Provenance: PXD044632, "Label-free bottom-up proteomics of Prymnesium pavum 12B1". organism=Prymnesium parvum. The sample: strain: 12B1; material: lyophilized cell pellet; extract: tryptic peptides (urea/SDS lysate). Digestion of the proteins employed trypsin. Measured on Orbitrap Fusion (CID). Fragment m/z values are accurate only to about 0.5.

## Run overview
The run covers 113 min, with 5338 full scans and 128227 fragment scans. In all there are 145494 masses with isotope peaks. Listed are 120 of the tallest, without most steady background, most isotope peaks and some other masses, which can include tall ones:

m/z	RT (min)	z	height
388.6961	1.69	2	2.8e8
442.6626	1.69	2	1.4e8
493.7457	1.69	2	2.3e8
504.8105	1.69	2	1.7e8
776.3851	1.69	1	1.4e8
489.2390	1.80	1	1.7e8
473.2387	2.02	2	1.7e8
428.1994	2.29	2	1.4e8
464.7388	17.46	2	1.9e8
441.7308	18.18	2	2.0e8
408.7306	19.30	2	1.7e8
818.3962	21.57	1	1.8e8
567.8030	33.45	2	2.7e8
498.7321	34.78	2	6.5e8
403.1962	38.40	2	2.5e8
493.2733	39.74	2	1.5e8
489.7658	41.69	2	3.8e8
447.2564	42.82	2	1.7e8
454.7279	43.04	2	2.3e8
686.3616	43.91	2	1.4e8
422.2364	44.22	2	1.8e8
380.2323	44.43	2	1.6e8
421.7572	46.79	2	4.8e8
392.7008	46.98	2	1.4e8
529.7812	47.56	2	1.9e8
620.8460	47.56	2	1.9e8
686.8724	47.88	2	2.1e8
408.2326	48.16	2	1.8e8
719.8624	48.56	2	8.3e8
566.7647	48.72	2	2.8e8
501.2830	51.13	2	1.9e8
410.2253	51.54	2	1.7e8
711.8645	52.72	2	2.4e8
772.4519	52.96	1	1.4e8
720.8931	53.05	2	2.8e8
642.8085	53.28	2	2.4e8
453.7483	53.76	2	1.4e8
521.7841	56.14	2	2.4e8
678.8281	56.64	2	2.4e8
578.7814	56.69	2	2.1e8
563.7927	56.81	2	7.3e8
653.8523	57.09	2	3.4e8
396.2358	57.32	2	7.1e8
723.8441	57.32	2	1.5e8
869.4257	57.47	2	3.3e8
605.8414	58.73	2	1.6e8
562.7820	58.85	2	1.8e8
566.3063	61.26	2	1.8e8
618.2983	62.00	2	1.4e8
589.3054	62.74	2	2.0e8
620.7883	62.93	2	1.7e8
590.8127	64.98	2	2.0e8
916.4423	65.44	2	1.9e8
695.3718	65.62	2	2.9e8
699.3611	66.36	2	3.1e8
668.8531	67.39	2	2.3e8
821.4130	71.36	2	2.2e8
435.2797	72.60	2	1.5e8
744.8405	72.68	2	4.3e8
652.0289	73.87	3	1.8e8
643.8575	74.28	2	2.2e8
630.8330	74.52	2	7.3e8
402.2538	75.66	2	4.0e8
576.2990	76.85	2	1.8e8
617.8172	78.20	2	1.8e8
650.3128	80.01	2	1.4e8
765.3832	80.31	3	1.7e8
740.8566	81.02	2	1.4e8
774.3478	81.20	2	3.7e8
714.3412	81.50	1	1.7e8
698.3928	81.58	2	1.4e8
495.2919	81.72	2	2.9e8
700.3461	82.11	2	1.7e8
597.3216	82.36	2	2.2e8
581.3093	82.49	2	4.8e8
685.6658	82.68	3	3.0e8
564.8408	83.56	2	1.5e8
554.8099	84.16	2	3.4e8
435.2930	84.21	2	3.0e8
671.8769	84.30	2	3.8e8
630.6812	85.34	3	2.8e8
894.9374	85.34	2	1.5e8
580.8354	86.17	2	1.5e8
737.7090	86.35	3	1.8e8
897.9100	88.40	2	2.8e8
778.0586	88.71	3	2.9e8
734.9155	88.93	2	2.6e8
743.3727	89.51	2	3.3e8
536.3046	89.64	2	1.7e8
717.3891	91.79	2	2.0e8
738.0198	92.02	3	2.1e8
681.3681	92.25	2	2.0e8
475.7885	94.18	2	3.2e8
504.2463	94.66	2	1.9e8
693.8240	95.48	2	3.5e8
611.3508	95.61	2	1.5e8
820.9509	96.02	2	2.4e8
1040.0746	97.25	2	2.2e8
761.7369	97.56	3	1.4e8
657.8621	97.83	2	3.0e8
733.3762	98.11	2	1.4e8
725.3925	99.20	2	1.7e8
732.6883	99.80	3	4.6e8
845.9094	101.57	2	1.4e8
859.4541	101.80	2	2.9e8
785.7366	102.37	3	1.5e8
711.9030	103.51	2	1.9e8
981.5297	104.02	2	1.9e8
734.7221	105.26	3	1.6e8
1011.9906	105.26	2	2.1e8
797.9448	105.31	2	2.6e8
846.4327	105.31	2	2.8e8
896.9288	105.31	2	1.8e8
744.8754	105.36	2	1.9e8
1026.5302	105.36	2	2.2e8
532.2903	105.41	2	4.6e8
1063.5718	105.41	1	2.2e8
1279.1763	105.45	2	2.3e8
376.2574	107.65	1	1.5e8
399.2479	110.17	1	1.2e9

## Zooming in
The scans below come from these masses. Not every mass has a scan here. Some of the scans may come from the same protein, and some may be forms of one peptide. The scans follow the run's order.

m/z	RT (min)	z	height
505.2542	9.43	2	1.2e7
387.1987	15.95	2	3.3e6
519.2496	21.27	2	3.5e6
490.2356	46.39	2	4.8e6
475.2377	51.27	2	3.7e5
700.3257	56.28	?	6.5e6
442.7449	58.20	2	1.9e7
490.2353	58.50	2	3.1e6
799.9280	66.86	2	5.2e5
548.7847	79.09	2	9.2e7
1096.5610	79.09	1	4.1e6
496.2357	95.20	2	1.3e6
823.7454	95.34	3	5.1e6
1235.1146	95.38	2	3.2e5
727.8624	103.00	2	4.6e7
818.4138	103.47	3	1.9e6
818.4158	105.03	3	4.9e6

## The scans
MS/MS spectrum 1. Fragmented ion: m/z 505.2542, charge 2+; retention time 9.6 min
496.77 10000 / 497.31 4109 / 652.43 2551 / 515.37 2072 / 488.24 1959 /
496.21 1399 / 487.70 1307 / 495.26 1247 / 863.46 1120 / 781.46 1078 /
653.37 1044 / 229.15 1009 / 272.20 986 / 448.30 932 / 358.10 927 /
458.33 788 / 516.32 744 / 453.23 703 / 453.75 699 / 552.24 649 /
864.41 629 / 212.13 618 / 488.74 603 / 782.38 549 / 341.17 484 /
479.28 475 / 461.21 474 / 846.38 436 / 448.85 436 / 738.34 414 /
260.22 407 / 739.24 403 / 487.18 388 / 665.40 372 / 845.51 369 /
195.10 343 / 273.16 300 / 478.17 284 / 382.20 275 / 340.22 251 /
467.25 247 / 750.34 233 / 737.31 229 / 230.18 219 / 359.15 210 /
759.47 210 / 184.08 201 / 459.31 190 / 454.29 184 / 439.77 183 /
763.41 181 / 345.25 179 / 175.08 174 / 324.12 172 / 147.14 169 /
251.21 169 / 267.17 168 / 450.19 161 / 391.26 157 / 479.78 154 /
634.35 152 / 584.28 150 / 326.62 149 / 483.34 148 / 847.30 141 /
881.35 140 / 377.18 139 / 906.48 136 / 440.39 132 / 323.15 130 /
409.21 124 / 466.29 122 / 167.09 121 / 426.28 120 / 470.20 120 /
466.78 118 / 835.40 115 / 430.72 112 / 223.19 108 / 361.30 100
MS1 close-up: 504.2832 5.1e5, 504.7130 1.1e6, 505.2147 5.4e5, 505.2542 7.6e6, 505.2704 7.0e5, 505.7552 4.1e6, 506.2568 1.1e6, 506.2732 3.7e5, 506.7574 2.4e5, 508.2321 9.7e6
Peptide matches:
1. NNEHGPTLK (confidence 0.99)
Source protein: GST N-terminal domain-containing protein (AB1Y20_001968, A0AB34J7R3)
Assignments: b_2-NH3 (212.13); b_2 (229.15); y_2 (260.22); b_3-H2O (340.22); b_3-NH3 (341.17); b_3 (358.10); b_3 13C (359.15); y_8^2 (448.30); y_4 (458.33); y_4 13C (459.31); a_4 (467.25); b_4-NH3 (478.17); b_4 (495.26); precursor-H2O^2 (496.21); y_5 (515.37); y_5 13C (516.32); b_5 (552.24); y_6 (652.43); y_6 13C (653.37); b_7 (750.34); y_7 (781.46); y_7 13C (782.38); b_8-H2O (845.51); b_8-NH3 (846.38); b_8-NH3 13C (847.30); b_8 (863.46); b_8 13C (864.41)

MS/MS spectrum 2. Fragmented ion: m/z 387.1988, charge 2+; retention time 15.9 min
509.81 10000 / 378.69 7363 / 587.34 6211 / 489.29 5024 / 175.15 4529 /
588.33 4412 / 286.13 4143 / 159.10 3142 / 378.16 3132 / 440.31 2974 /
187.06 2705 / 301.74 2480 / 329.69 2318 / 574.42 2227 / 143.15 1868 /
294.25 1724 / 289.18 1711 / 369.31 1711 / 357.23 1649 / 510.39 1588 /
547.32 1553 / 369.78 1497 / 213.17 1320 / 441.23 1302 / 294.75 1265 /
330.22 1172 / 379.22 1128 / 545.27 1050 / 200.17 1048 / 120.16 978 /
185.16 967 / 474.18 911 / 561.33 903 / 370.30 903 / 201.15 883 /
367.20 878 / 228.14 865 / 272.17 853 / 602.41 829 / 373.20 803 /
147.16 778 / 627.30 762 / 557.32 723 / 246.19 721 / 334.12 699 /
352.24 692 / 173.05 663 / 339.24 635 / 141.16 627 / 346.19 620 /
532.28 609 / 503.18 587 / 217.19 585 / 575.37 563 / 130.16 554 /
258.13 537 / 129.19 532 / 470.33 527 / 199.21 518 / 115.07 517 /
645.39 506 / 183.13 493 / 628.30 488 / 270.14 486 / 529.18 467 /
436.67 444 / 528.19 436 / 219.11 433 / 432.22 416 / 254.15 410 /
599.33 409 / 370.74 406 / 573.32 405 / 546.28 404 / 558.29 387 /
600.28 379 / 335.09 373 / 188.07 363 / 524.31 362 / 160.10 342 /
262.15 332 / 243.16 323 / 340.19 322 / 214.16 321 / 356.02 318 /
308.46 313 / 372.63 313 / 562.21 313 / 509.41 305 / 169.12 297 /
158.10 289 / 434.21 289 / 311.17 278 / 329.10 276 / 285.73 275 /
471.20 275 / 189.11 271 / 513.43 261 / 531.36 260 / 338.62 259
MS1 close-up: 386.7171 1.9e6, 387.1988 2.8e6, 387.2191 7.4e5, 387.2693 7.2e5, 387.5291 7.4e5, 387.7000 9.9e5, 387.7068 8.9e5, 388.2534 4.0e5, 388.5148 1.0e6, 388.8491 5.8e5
Peptide matches: no reliable match

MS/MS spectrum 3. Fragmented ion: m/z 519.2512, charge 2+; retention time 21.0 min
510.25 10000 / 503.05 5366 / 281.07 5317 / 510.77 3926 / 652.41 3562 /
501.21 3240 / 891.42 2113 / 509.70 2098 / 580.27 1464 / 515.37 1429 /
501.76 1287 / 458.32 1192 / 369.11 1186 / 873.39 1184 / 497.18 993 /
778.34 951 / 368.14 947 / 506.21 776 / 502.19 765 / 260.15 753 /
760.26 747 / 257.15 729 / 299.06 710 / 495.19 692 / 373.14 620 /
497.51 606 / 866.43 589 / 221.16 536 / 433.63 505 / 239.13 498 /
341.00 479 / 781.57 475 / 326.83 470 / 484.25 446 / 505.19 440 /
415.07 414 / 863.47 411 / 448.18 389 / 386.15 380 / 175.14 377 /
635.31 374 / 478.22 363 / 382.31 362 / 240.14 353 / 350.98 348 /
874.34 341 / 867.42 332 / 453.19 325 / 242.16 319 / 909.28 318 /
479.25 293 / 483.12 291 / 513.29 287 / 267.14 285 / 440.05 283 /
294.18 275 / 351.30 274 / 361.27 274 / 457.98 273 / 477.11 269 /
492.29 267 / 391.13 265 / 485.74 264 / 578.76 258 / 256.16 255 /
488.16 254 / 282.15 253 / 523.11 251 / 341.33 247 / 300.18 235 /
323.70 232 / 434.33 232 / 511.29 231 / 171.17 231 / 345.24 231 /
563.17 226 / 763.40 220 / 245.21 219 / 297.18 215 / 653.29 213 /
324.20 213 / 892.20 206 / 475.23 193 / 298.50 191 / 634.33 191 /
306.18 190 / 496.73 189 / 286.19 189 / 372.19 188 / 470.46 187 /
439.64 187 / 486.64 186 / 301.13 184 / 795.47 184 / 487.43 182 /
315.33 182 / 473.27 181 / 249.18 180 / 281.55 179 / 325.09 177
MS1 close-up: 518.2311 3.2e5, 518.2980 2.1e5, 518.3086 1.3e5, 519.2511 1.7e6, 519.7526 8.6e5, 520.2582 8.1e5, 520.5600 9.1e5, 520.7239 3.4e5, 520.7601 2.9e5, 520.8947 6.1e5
Relative to scan 1, the neutral mass is about 27.99 Da heavier. The peaks in common include that scan's y_2, y_4, y_5 and y_6. Moved by the same mass: scan 1's b_2 to 257.15, b_3 to 386.15, b_5 to 580.27, b_7 to 778.34, b_8 to 891.42.
Peptide matches:
1. [+27.9949]-NNEHGPTLK (confidence 0.75)
2. other (confidence 0.25)
Source protein: GST N-terminal domain-containing protein (AB1Y20_001968, A0AB34J7R3), if the peptide is right
Assignments: b_2-H2O (239.13); b_2 (257.15); y_2 (260.15); y_3 (361.27); b_3-H2O (368.14); b_3-NH3 (369.11); b_3 (386.15); y_4 (458.32); b_4-H2O (505.19); b_4-NH3 (506.21); precursor-H2O^2 (510.25); y_5 (515.37); b_5-NH3 (563.17); b_5 (580.27); y_6 (652.41); y_6 13C (653.29); y_7-H2O (763.40); b_7 (778.34); b_8-H2O (873.39); b_8 (891.42)

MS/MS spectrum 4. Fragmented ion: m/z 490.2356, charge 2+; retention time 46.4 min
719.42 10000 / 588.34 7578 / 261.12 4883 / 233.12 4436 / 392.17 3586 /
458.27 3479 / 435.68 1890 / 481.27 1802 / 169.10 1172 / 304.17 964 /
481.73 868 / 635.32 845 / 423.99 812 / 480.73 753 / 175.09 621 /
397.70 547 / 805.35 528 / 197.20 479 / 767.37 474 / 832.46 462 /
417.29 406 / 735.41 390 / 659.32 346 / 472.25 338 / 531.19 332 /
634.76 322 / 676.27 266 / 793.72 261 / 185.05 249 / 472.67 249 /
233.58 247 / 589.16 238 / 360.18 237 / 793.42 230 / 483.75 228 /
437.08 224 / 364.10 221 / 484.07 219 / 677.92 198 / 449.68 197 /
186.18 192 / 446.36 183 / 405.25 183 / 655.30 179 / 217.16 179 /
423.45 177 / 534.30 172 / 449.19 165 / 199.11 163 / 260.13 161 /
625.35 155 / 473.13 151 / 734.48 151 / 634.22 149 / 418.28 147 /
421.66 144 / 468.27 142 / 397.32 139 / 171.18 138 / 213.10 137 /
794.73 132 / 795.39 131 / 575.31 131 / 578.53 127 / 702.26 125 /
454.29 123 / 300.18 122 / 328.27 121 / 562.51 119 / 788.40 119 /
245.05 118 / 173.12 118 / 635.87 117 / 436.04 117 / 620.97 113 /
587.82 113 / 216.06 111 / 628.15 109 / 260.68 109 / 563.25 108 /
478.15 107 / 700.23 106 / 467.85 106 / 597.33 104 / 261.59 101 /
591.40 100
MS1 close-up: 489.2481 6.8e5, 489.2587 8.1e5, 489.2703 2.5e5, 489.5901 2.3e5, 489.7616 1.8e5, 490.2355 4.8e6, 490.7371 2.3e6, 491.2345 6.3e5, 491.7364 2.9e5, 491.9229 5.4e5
Peptide matches:
1. M[+15.9949]LMGNLER (confidence 0.99)
Source protein: GST N-terminal domain-containing protein (AB1Y20_001968, A0AB34J7R3)
Assignments: y_1 (175.09); a_2 (233.12); b_2 (261.12); y_2 (304.17); y_6^2 (360.18); a_3 (364.10); b_3 (392.17); y_3 (417.29); y_3 13C (418.28); precursor-H2O^2 (481.27); y_5 (588.34); y_5 13C (589.16); b_6-NH3 (659.32); b_6 (676.27); y_6 (719.42); b_7 (805.35); y_7 (832.46)

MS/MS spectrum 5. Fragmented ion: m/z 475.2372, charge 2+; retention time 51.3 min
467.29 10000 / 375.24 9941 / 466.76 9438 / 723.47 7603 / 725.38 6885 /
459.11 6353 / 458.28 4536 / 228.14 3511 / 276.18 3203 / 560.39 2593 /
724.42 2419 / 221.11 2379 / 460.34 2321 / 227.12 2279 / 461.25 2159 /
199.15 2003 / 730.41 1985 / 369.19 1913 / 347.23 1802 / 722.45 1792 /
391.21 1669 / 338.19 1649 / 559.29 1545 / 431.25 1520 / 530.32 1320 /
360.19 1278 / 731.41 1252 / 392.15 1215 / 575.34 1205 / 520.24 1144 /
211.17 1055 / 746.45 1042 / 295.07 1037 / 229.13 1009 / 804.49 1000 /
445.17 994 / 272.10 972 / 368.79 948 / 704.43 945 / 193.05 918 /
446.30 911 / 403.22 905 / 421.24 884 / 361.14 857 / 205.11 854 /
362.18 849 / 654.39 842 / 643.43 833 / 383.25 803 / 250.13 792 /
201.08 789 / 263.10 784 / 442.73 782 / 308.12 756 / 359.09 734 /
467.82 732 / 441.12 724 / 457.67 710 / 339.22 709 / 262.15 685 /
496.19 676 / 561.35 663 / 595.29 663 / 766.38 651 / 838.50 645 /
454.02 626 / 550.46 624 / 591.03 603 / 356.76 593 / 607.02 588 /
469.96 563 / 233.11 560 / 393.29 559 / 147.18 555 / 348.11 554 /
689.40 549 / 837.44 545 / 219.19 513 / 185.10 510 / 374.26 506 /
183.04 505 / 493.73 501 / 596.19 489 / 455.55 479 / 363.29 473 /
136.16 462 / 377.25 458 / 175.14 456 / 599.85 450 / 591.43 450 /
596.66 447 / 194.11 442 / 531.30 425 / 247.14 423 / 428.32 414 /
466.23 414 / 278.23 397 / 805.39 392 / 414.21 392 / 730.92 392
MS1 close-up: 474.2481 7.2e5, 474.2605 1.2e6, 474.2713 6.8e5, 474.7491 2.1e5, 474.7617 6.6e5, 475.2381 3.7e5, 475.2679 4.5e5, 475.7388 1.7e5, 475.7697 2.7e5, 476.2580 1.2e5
Peptide matches: no peptide assigned

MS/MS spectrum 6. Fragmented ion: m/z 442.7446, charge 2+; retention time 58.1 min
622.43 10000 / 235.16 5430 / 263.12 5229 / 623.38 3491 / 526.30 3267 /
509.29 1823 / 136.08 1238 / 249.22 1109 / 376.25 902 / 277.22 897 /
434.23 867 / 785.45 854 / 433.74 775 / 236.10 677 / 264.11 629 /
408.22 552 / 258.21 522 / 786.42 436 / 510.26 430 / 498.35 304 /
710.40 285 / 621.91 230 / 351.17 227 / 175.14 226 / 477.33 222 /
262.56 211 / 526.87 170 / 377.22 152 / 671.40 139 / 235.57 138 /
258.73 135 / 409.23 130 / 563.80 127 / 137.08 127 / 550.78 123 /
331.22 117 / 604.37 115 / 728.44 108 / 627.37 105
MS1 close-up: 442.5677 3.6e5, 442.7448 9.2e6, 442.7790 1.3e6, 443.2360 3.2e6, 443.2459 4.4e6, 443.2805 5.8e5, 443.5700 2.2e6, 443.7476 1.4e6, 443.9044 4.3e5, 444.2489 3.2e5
Peptide matches: no confident match

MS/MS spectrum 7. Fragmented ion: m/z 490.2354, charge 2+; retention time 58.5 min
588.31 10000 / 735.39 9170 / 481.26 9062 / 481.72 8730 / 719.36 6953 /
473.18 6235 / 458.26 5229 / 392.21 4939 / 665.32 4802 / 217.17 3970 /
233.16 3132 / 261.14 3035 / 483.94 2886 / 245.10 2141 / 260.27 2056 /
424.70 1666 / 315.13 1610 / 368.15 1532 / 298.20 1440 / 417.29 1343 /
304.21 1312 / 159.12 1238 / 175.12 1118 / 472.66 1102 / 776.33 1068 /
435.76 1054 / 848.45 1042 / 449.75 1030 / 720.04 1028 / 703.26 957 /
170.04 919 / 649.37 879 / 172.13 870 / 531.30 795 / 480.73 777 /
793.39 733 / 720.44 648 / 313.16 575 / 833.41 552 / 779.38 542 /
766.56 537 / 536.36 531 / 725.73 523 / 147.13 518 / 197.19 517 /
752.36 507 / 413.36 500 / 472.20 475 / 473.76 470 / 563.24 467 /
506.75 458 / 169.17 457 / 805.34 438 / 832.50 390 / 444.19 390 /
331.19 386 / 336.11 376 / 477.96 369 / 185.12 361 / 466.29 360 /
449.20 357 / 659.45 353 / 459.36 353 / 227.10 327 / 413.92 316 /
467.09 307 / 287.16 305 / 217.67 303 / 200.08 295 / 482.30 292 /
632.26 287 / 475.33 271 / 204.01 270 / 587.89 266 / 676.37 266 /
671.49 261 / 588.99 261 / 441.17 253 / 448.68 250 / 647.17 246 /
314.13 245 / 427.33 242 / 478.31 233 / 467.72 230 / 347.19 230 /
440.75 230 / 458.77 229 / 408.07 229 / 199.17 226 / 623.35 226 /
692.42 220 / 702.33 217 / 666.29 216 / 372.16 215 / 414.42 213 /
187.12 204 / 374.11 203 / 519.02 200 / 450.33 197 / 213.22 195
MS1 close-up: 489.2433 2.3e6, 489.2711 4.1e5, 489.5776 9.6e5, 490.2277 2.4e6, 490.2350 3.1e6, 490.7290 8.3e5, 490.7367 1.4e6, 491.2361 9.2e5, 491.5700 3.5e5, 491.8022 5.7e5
The same precursor as scan 4, but 12 min later. A modification may sit on another residue here, which would move the fragments between the two sites. The peaks in common include scan 4's b_3, b_6, b_7, y_1, y_2, y_3 and y_5.
Peptide matches:
1. MLM[+15.9949]GNLER (confidence 0.95)
Source protein: GST N-terminal domain-containing protein (AB1Y20_001968, A0AB34J7R3)
Assignments: y_1 (175.12); a_2 (217.17); b_2-H2O (227.10); b_2 (245.10); y_2-NH3 (287.16); y_2 (304.21); y_6^2 (368.15); b_3-H2O (374.11); b_3 (392.21); y_3 (417.29); y_7^2 (424.70); b_4 (449.20); precursor-H2O^2 (481.26); y_4 (531.30); b_5 (563.24); y_5 (588.31); b_6 (676.37); y_6 (735.39); b_7 (805.34); y_7 (848.45)

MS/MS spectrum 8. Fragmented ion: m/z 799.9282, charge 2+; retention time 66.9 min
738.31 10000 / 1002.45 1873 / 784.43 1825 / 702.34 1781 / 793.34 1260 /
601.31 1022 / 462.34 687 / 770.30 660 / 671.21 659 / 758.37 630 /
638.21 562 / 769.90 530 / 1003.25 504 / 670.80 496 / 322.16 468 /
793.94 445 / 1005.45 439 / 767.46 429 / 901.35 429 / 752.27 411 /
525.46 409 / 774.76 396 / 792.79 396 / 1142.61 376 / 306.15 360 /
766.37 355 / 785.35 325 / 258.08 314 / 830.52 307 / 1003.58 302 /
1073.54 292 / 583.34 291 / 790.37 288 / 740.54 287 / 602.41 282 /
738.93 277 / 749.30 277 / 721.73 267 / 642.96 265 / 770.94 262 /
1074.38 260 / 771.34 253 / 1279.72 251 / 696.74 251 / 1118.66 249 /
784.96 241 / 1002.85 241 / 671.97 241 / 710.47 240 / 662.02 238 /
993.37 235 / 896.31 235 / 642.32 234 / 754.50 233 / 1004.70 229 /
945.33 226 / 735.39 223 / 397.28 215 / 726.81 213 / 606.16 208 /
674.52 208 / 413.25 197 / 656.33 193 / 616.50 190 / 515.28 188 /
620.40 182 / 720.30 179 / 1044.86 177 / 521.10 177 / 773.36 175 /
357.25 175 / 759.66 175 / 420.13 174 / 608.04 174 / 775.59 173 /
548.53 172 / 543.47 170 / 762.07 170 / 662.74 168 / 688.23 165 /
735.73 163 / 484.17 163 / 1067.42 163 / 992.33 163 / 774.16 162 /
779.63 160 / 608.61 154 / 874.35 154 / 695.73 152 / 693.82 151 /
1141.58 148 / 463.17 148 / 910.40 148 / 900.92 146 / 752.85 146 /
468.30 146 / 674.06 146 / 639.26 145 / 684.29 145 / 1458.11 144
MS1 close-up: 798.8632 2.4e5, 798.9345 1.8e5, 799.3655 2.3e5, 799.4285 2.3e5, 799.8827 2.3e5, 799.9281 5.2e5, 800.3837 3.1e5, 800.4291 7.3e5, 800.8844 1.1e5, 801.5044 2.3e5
Peptide matches: none found

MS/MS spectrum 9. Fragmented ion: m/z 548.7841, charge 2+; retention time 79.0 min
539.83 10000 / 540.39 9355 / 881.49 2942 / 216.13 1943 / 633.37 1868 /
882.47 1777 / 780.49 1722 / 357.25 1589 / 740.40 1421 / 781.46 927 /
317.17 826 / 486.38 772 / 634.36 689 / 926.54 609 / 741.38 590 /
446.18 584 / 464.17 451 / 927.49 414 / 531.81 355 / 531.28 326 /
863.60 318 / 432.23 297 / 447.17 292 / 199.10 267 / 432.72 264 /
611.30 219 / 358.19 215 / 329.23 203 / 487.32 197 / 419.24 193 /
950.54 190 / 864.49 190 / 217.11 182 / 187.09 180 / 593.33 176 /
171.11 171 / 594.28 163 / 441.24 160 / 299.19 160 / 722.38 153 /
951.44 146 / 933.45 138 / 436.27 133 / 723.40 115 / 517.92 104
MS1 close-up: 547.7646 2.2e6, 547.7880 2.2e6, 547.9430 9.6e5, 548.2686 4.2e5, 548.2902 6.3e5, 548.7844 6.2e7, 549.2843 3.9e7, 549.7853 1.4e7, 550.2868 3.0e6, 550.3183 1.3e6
Peptide matches:
1. TNTFFEPLK (confidence 0.99)
Source protein: GST N-terminal domain-containing protein (AB1Y20_001968, A0AB34J7R3)
Assignments: b_2-NH3 (199.10); b_2 (216.13); b_3-H2O (299.19); b_3 (317.17); y_3 (357.25); y_3 13C (358.19); y_7-H2O^2 (432.23); b_4-H2O (446.18); b_4 (464.17); y_4 (486.38); y_4 13C (487.32); precursor-H2O^2 (539.83); b_5-H2O (593.33); b_5 (611.30); y_5 (633.37); y_5 13C (634.36); b_6-H2O (722.38); b_6 (740.40); b_6 13C (741.38); y_6 (780.49); y_6 13C (781.46); y_7-H2O (863.60); y_7 (881.49); y_7 13C (882.47)

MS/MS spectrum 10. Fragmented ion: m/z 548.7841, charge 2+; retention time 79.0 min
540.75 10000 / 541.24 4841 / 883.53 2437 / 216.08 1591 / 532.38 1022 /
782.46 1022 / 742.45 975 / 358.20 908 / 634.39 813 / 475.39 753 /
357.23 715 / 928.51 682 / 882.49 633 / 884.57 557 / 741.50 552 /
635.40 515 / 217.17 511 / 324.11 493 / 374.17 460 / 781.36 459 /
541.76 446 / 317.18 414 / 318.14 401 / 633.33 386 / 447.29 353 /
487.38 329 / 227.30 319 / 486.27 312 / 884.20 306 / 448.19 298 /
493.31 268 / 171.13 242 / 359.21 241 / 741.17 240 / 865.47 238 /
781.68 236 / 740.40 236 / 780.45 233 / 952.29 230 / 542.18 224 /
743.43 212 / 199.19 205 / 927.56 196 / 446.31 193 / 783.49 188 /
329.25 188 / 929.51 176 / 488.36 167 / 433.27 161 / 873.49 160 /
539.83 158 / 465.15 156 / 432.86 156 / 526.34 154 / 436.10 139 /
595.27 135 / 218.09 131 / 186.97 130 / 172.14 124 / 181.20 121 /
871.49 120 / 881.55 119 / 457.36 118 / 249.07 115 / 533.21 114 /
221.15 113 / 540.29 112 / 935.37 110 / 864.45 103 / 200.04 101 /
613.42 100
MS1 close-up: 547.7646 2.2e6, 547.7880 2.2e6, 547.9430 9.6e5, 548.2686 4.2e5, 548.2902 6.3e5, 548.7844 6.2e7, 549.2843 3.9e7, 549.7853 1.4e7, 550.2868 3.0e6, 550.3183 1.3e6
Same precursor as scan 9 and at about the same time. Recurring here: scan 9's b_2, b_6, y_3, y_4, y_5 and y_6.
Peptide matches:
1. TNTFFEPLK (confidence 0.90)
Source protein: GST N-terminal domain-containing protein (AB1Y20_001968, A0AB34J7R3)
Assignments: b_2-NH3 (199.19); b_2 (216.08); y_3 (357.23); b_4-NH3 (447.29); y_4 (486.27); precursor-NH3^2 (540.75); y_5 (633.33); b_6 (740.40); y_6 (780.45)

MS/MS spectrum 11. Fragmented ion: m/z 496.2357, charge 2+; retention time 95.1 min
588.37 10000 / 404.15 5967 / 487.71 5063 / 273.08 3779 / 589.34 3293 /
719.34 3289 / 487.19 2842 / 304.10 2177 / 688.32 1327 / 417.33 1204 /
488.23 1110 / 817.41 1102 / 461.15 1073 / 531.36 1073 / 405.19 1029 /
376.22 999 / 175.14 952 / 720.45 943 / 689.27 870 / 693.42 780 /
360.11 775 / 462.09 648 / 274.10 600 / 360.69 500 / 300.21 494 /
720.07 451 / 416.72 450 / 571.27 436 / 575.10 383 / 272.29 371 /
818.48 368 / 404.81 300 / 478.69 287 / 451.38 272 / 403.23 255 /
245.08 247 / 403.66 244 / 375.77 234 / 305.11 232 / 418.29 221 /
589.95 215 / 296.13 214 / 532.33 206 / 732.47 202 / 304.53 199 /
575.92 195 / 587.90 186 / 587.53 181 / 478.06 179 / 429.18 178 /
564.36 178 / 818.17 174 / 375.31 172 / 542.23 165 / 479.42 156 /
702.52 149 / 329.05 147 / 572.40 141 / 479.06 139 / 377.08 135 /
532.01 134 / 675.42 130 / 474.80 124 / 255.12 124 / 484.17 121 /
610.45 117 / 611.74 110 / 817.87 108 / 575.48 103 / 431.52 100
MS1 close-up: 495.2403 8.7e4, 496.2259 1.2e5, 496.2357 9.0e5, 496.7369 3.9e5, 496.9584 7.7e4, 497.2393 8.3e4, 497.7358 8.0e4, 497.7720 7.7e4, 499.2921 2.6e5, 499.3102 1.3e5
Against scan 4, this peptide measures about 12.00 Da heavier. Recurring here: scan 4's y_1, y_2, y_3, y_5 and y_6. Moved by the same mass: that scan's b_2 to 273.08, b_3 to 404.15, b_6 to 688.32, b_7 to 817.41.
Peptide matches:
1. [+27.9949]-MLMGNLER (confidence 0.90)
Source protein: GST N-terminal domain-containing protein (AB1Y20_001968, A0AB34J7R3)
Assignments: y_1 (175.14); a_2 (245.08); b_2 (273.08); y_2 (304.10); a_3 (376.22); b_3 (404.15); y_7^2 (416.72); y_3 (417.33); y_3 13C (418.29); b_4 (461.15); precursor-H2O^2 (487.71); y_4 (531.36); y_5-NH3 (571.27); y_5-NH3 13C (572.40); b_5 (575.10); y_5 (588.37); y_5 13C (589.34); b_6 (688.32); y_6 (719.34); b_7 (817.41)

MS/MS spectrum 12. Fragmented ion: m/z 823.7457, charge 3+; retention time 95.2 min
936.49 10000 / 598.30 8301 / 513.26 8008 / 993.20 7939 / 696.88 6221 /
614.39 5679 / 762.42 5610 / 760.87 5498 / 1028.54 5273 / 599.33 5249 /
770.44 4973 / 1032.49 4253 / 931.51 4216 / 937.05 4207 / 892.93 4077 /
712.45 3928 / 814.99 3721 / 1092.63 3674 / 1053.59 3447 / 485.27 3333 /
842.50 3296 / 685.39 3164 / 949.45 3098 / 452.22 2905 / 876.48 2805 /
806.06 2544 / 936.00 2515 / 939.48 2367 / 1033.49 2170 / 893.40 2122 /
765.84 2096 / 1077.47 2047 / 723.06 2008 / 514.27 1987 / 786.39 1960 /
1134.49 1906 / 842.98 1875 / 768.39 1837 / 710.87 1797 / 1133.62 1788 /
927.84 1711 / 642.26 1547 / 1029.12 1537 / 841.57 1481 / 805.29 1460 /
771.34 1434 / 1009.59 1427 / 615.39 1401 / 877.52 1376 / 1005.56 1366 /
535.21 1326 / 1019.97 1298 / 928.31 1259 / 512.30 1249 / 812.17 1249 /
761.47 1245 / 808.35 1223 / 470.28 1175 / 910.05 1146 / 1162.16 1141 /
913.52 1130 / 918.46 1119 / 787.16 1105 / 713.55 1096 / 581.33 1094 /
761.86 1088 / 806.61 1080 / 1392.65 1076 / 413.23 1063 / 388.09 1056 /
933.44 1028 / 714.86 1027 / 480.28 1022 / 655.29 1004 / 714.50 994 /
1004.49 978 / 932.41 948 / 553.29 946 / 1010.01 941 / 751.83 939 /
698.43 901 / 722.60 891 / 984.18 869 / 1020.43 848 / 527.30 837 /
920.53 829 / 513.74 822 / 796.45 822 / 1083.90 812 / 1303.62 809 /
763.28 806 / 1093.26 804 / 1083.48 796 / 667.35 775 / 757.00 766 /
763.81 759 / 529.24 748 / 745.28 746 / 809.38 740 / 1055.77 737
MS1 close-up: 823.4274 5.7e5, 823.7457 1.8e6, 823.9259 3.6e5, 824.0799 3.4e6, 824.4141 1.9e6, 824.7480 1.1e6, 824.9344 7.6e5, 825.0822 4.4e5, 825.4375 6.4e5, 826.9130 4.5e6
Peptide matches:
1. DAVQALSTYKPELNLNIM[+15.9949]GM[+15.9949]TK (confidence 0.99)
Source protein: GST N-terminal domain-containing protein (AB1Y20_001968, A0AB34J7R3)
Assignments: y_4 (452.22); y_8^2 (470.28); b_5 (485.27); y_9^2 (527.30); b_6-NH3 or y_5-H2O (581.33); b_6 (598.30); b_7-H2O (667.35); b_7 (685.39); y_12^2 (696.88); y_6 (712.45); y_6 13C (713.55); b_14-H2O^2 (757.00); y_13^2 (760.87); b_14^2 (765.84); b_8-H2O (768.39); b_8 (786.39); y_7-H2O (808.35); y_14^2 (842.50); y_15^2 (892.93); b_9-H2O (931.51); b_9-H2O 13C (932.41); b_17^2 (936.00); y_8 (939.48); b_9 (949.45); y_17^2 (993.20); b_18^2 (1009.59); y_18^2 (1028.54); y_9 (1053.59); y_19-H2O^2 (1083.48); y_19^2 (1092.63); b_21^2 (1162.16); b_12 (1303.62); y_12 (1392.65)

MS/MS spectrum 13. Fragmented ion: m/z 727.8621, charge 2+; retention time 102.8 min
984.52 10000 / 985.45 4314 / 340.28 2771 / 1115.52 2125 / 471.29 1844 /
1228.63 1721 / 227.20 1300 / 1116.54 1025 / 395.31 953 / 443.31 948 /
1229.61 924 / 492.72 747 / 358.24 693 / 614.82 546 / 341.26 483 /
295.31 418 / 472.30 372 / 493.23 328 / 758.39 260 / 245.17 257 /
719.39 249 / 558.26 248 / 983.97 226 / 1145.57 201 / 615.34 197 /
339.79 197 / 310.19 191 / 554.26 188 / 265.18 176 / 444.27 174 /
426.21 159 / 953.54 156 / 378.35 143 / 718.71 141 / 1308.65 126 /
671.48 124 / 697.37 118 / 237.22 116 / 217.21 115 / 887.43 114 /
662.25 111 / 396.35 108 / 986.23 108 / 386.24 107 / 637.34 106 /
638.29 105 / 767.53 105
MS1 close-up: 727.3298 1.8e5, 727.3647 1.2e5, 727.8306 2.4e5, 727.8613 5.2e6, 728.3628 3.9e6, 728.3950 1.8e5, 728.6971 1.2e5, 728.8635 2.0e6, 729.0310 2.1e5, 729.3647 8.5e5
Peptide matches:
1. LLLMPEGFDEYK (confidence 0.99)
Source protein: GST N-terminal domain-containing protein (AB1Y20_001968, A0AB34J7R3)
Assignments: b_2 (227.20); y_2 (310.19); b_3 (340.28); a_4 (443.31); b_4 (471.29); b_4 13C (472.30); y_8^2 (492.72); y_4 (554.26); y_9^2 (558.26); y_10^2 (614.82); b_6 (697.37); y_6 (758.39); y_8 (984.52); y_8 13C (985.45); y_9 (1115.52); y_9 13C (1116.54); b_10 (1145.57); y_10 (1228.63); y_10 13C (1229.61); b_11 (1308.65)

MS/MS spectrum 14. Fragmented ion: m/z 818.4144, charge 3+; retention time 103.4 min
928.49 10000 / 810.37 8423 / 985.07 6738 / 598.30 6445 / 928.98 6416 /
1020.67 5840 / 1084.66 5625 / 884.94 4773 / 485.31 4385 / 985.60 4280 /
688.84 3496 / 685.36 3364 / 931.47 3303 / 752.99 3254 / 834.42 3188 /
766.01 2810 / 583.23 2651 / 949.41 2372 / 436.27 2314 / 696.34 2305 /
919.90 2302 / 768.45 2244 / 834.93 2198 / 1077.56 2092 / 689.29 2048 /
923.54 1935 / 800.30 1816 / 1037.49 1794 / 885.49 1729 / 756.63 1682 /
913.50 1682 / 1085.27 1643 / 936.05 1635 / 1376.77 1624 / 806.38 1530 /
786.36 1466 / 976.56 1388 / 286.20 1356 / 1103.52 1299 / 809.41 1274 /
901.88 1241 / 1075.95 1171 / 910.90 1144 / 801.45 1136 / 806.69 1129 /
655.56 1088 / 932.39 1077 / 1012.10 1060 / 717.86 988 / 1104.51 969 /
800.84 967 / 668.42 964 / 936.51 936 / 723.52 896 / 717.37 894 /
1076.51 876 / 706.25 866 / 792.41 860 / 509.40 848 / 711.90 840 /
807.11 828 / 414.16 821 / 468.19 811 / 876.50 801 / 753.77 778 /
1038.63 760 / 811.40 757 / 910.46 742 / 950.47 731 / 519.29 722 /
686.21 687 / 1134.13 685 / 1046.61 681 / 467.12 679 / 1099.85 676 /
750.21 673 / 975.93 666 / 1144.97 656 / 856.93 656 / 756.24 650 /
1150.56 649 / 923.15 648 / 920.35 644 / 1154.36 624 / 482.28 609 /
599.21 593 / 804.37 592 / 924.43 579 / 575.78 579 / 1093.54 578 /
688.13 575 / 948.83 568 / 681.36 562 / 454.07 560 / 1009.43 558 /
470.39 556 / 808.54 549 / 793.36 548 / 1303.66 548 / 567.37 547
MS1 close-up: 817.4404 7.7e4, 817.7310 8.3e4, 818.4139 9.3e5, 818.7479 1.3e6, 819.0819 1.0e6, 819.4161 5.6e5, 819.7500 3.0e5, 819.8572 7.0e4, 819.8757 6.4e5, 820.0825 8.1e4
Compared with scan 12, this peptide measures about 15.99 Da lighter. The peaks in common include that scan's b_6, b_7, b_8, b_9, b_12, b_14^2, b_17^2 and b_18^2. Shifted by that mass, divided by the ion's charge: scan 12's y_4 to 436.27, y_6 to 696.34, y_8 to 923.54, y_9 to 1037.49, y_9^2 to 519.29.
Peptide matches:
1. DAVQALSTYKPELNLNIM[+15.9949]GMTK (confidence 0.95)
Source protein: GST N-terminal domain-containing protein (AB1Y20_001968, A0AB34J7R3)
Assignments: b_3 (286.20); b_4 (414.16); y_4 (436.27); b_5-NH3 (468.19); b_5 (485.31); y_9^2 (519.29); y_10^2 (575.78); y_5 (583.23); b_6 (598.30); b_6 13C (599.21); b_7 (685.36); b_7 13C (686.21); y_12^2 (688.84); y_6 (696.34); y_19^3 (723.52); y_13^2 (752.99); b_14^2 (766.01); b_8-H2O (768.45); b_8 (786.36); y_7-H2O (792.41); y_7 (810.37); y_7 13C (811.40); y_14^2 (834.42); y_15^2 (884.94); y_8 (923.54); y_8 13C (924.43); y_16^2 (928.49); b_9-H2O (931.47); b_17^2 (936.05); b_9 (949.41); b_9 13C (950.47); y_17^2 (985.07); b_18^2 (1009.43); y_18^2 (1020.67); y_9 (1037.49); y_9 13C (1038.63); b_10 (1077.56); y_19^2 (1084.66); b_20^2 (1103.52); y_20^2 (1134.13); y_10 (1150.56); b_12 (1303.66); y_12 (1376.77)

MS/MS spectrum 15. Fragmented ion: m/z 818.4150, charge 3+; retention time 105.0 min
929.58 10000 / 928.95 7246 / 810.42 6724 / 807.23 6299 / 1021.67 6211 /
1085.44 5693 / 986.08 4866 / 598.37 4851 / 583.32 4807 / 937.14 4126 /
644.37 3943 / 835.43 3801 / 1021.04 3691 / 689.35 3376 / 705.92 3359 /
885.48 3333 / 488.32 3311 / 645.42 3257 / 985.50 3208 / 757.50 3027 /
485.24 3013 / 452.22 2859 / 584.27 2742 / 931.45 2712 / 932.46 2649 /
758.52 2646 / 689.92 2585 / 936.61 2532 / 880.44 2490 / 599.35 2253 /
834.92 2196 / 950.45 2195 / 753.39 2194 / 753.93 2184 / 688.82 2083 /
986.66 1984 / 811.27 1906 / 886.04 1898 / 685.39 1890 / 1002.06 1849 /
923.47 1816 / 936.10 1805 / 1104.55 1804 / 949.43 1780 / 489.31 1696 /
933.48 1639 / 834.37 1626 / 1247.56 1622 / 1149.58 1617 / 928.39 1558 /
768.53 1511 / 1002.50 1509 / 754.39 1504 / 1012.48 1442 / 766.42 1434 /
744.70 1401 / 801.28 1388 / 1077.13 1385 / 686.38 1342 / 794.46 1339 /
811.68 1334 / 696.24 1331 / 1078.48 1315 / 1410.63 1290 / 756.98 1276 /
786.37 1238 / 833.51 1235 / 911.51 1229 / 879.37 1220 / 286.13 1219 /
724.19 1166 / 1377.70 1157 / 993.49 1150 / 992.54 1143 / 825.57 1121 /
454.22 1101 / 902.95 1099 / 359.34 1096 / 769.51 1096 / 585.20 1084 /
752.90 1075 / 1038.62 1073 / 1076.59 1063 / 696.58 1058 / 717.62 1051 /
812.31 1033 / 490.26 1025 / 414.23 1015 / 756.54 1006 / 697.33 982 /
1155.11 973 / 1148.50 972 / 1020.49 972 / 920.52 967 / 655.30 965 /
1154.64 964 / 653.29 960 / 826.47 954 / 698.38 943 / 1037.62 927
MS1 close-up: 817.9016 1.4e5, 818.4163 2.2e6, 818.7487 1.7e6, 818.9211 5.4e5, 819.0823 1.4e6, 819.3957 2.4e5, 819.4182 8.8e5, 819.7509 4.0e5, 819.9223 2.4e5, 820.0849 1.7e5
Same precursor as scan 14, but 2 min later. A modification may sit on another residue here, which would move the fragments between the two sites. Recurring here: scan 14's y_7, y_8, y_9, y_12^2, y_13^2, y_14^2, y_16^2 and y_17^2.
Peptide matches:
1. DAVQALSTYKPELNLNIMGM[+15.9949]TK (confidence 0.85)
2. DAVQALSTYKPELNLNIM[+15.9949]GMTK (confidence 0.15)
The site of the modification is ambiguous.
Source protein: GST N-terminal domain-containing protein (AB1Y20_001968, A0AB34J7R3)
Assignments (top candidate): b_3 (286.13); b_4 (414.23); y_4 (452.22); b_5 (485.24); y_5 (583.32); b_6 (598.37); b_6 13C (599.35); b_7 (685.39); y_12^2 (688.82); y_6 (696.24); y_13^2 (753.39); b_8 (786.37); y_7 (810.42); y_7 13C (811.27); y_14^2 (834.92); y_8 (923.47); y_16^2 (928.95); b_9-H2O (931.45); b_17^2 (936.10); b_9 (949.43); y_17^2 (985.50); y_9-NH3 or y_18^2 (1020.49); y_9 (1037.62)

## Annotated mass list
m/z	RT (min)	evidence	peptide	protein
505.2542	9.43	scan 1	NNEHGPTLK	GST N-terminal domain-containing protein (A0AB34J7R3)
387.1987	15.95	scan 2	unlabelled	-
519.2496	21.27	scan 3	[+27.9949]-NNEHGPTLK (uncertain)	GST N-terminal domain-containing protein (A0AB34J7R3), if the peptide is right
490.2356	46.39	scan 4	M[+15.9949]LMGNLER	GST N-terminal domain-containing protein (A0AB34J7R3)
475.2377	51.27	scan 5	unlabelled	-
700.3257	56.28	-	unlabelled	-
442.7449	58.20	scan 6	unlabelled	-
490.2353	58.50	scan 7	MLM[+15.9949]GNLER	GST N-terminal domain-containing protein (A0AB34J7R3)
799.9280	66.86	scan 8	unlabelled	-
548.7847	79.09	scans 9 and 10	TNTFFEPLK	GST N-terminal domain-containing protein (A0AB34J7R3)
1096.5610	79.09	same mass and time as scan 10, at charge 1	TNTFFEPLK	GST N-terminal domain-containing protein (A0AB34J7R3)
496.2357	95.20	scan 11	[+27.9949]-MLMGNLER	GST N-terminal domain-containing protein (A0AB34J7R3)
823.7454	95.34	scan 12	DAVQALSTYKPELNLNIM[+15.9949]GM[+15.9949]TK	GST N-terminal domain-containing protein (A0AB34J7R3)
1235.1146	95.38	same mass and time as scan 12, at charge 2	DAVQALSTYKPELNLNIM[+15.9949]GM[+15.9949]TK	GST N-terminal domain-containing protein (A0AB34J7R3)
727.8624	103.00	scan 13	LLLMPEGFDEYK	GST N-terminal domain-containing protein (A0AB34J7R3)
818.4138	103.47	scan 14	DAVQALSTYKPELNLNIM[+15.9949]GMTK	GST N-terminal domain-containing protein (A0AB34J7R3)
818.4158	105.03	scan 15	DAVQALSTYKPELNLNIMGM[+15.9949]TK (site uncertain)	GST N-terminal domain-containing protein (A0AB34J7R3)

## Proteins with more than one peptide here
- Scans 1, 4, 7, 9, 10, 11, 12, 13, 14 and 15: 5 peptides of GST N-terminal domain-containing protein (AB1Y20_001968, A0AB34J7R3). These scans cover residues 77-88, 107-115, 125-132, 159-167 and 186-207 of its 216 residues. Scan 3 may belong here too.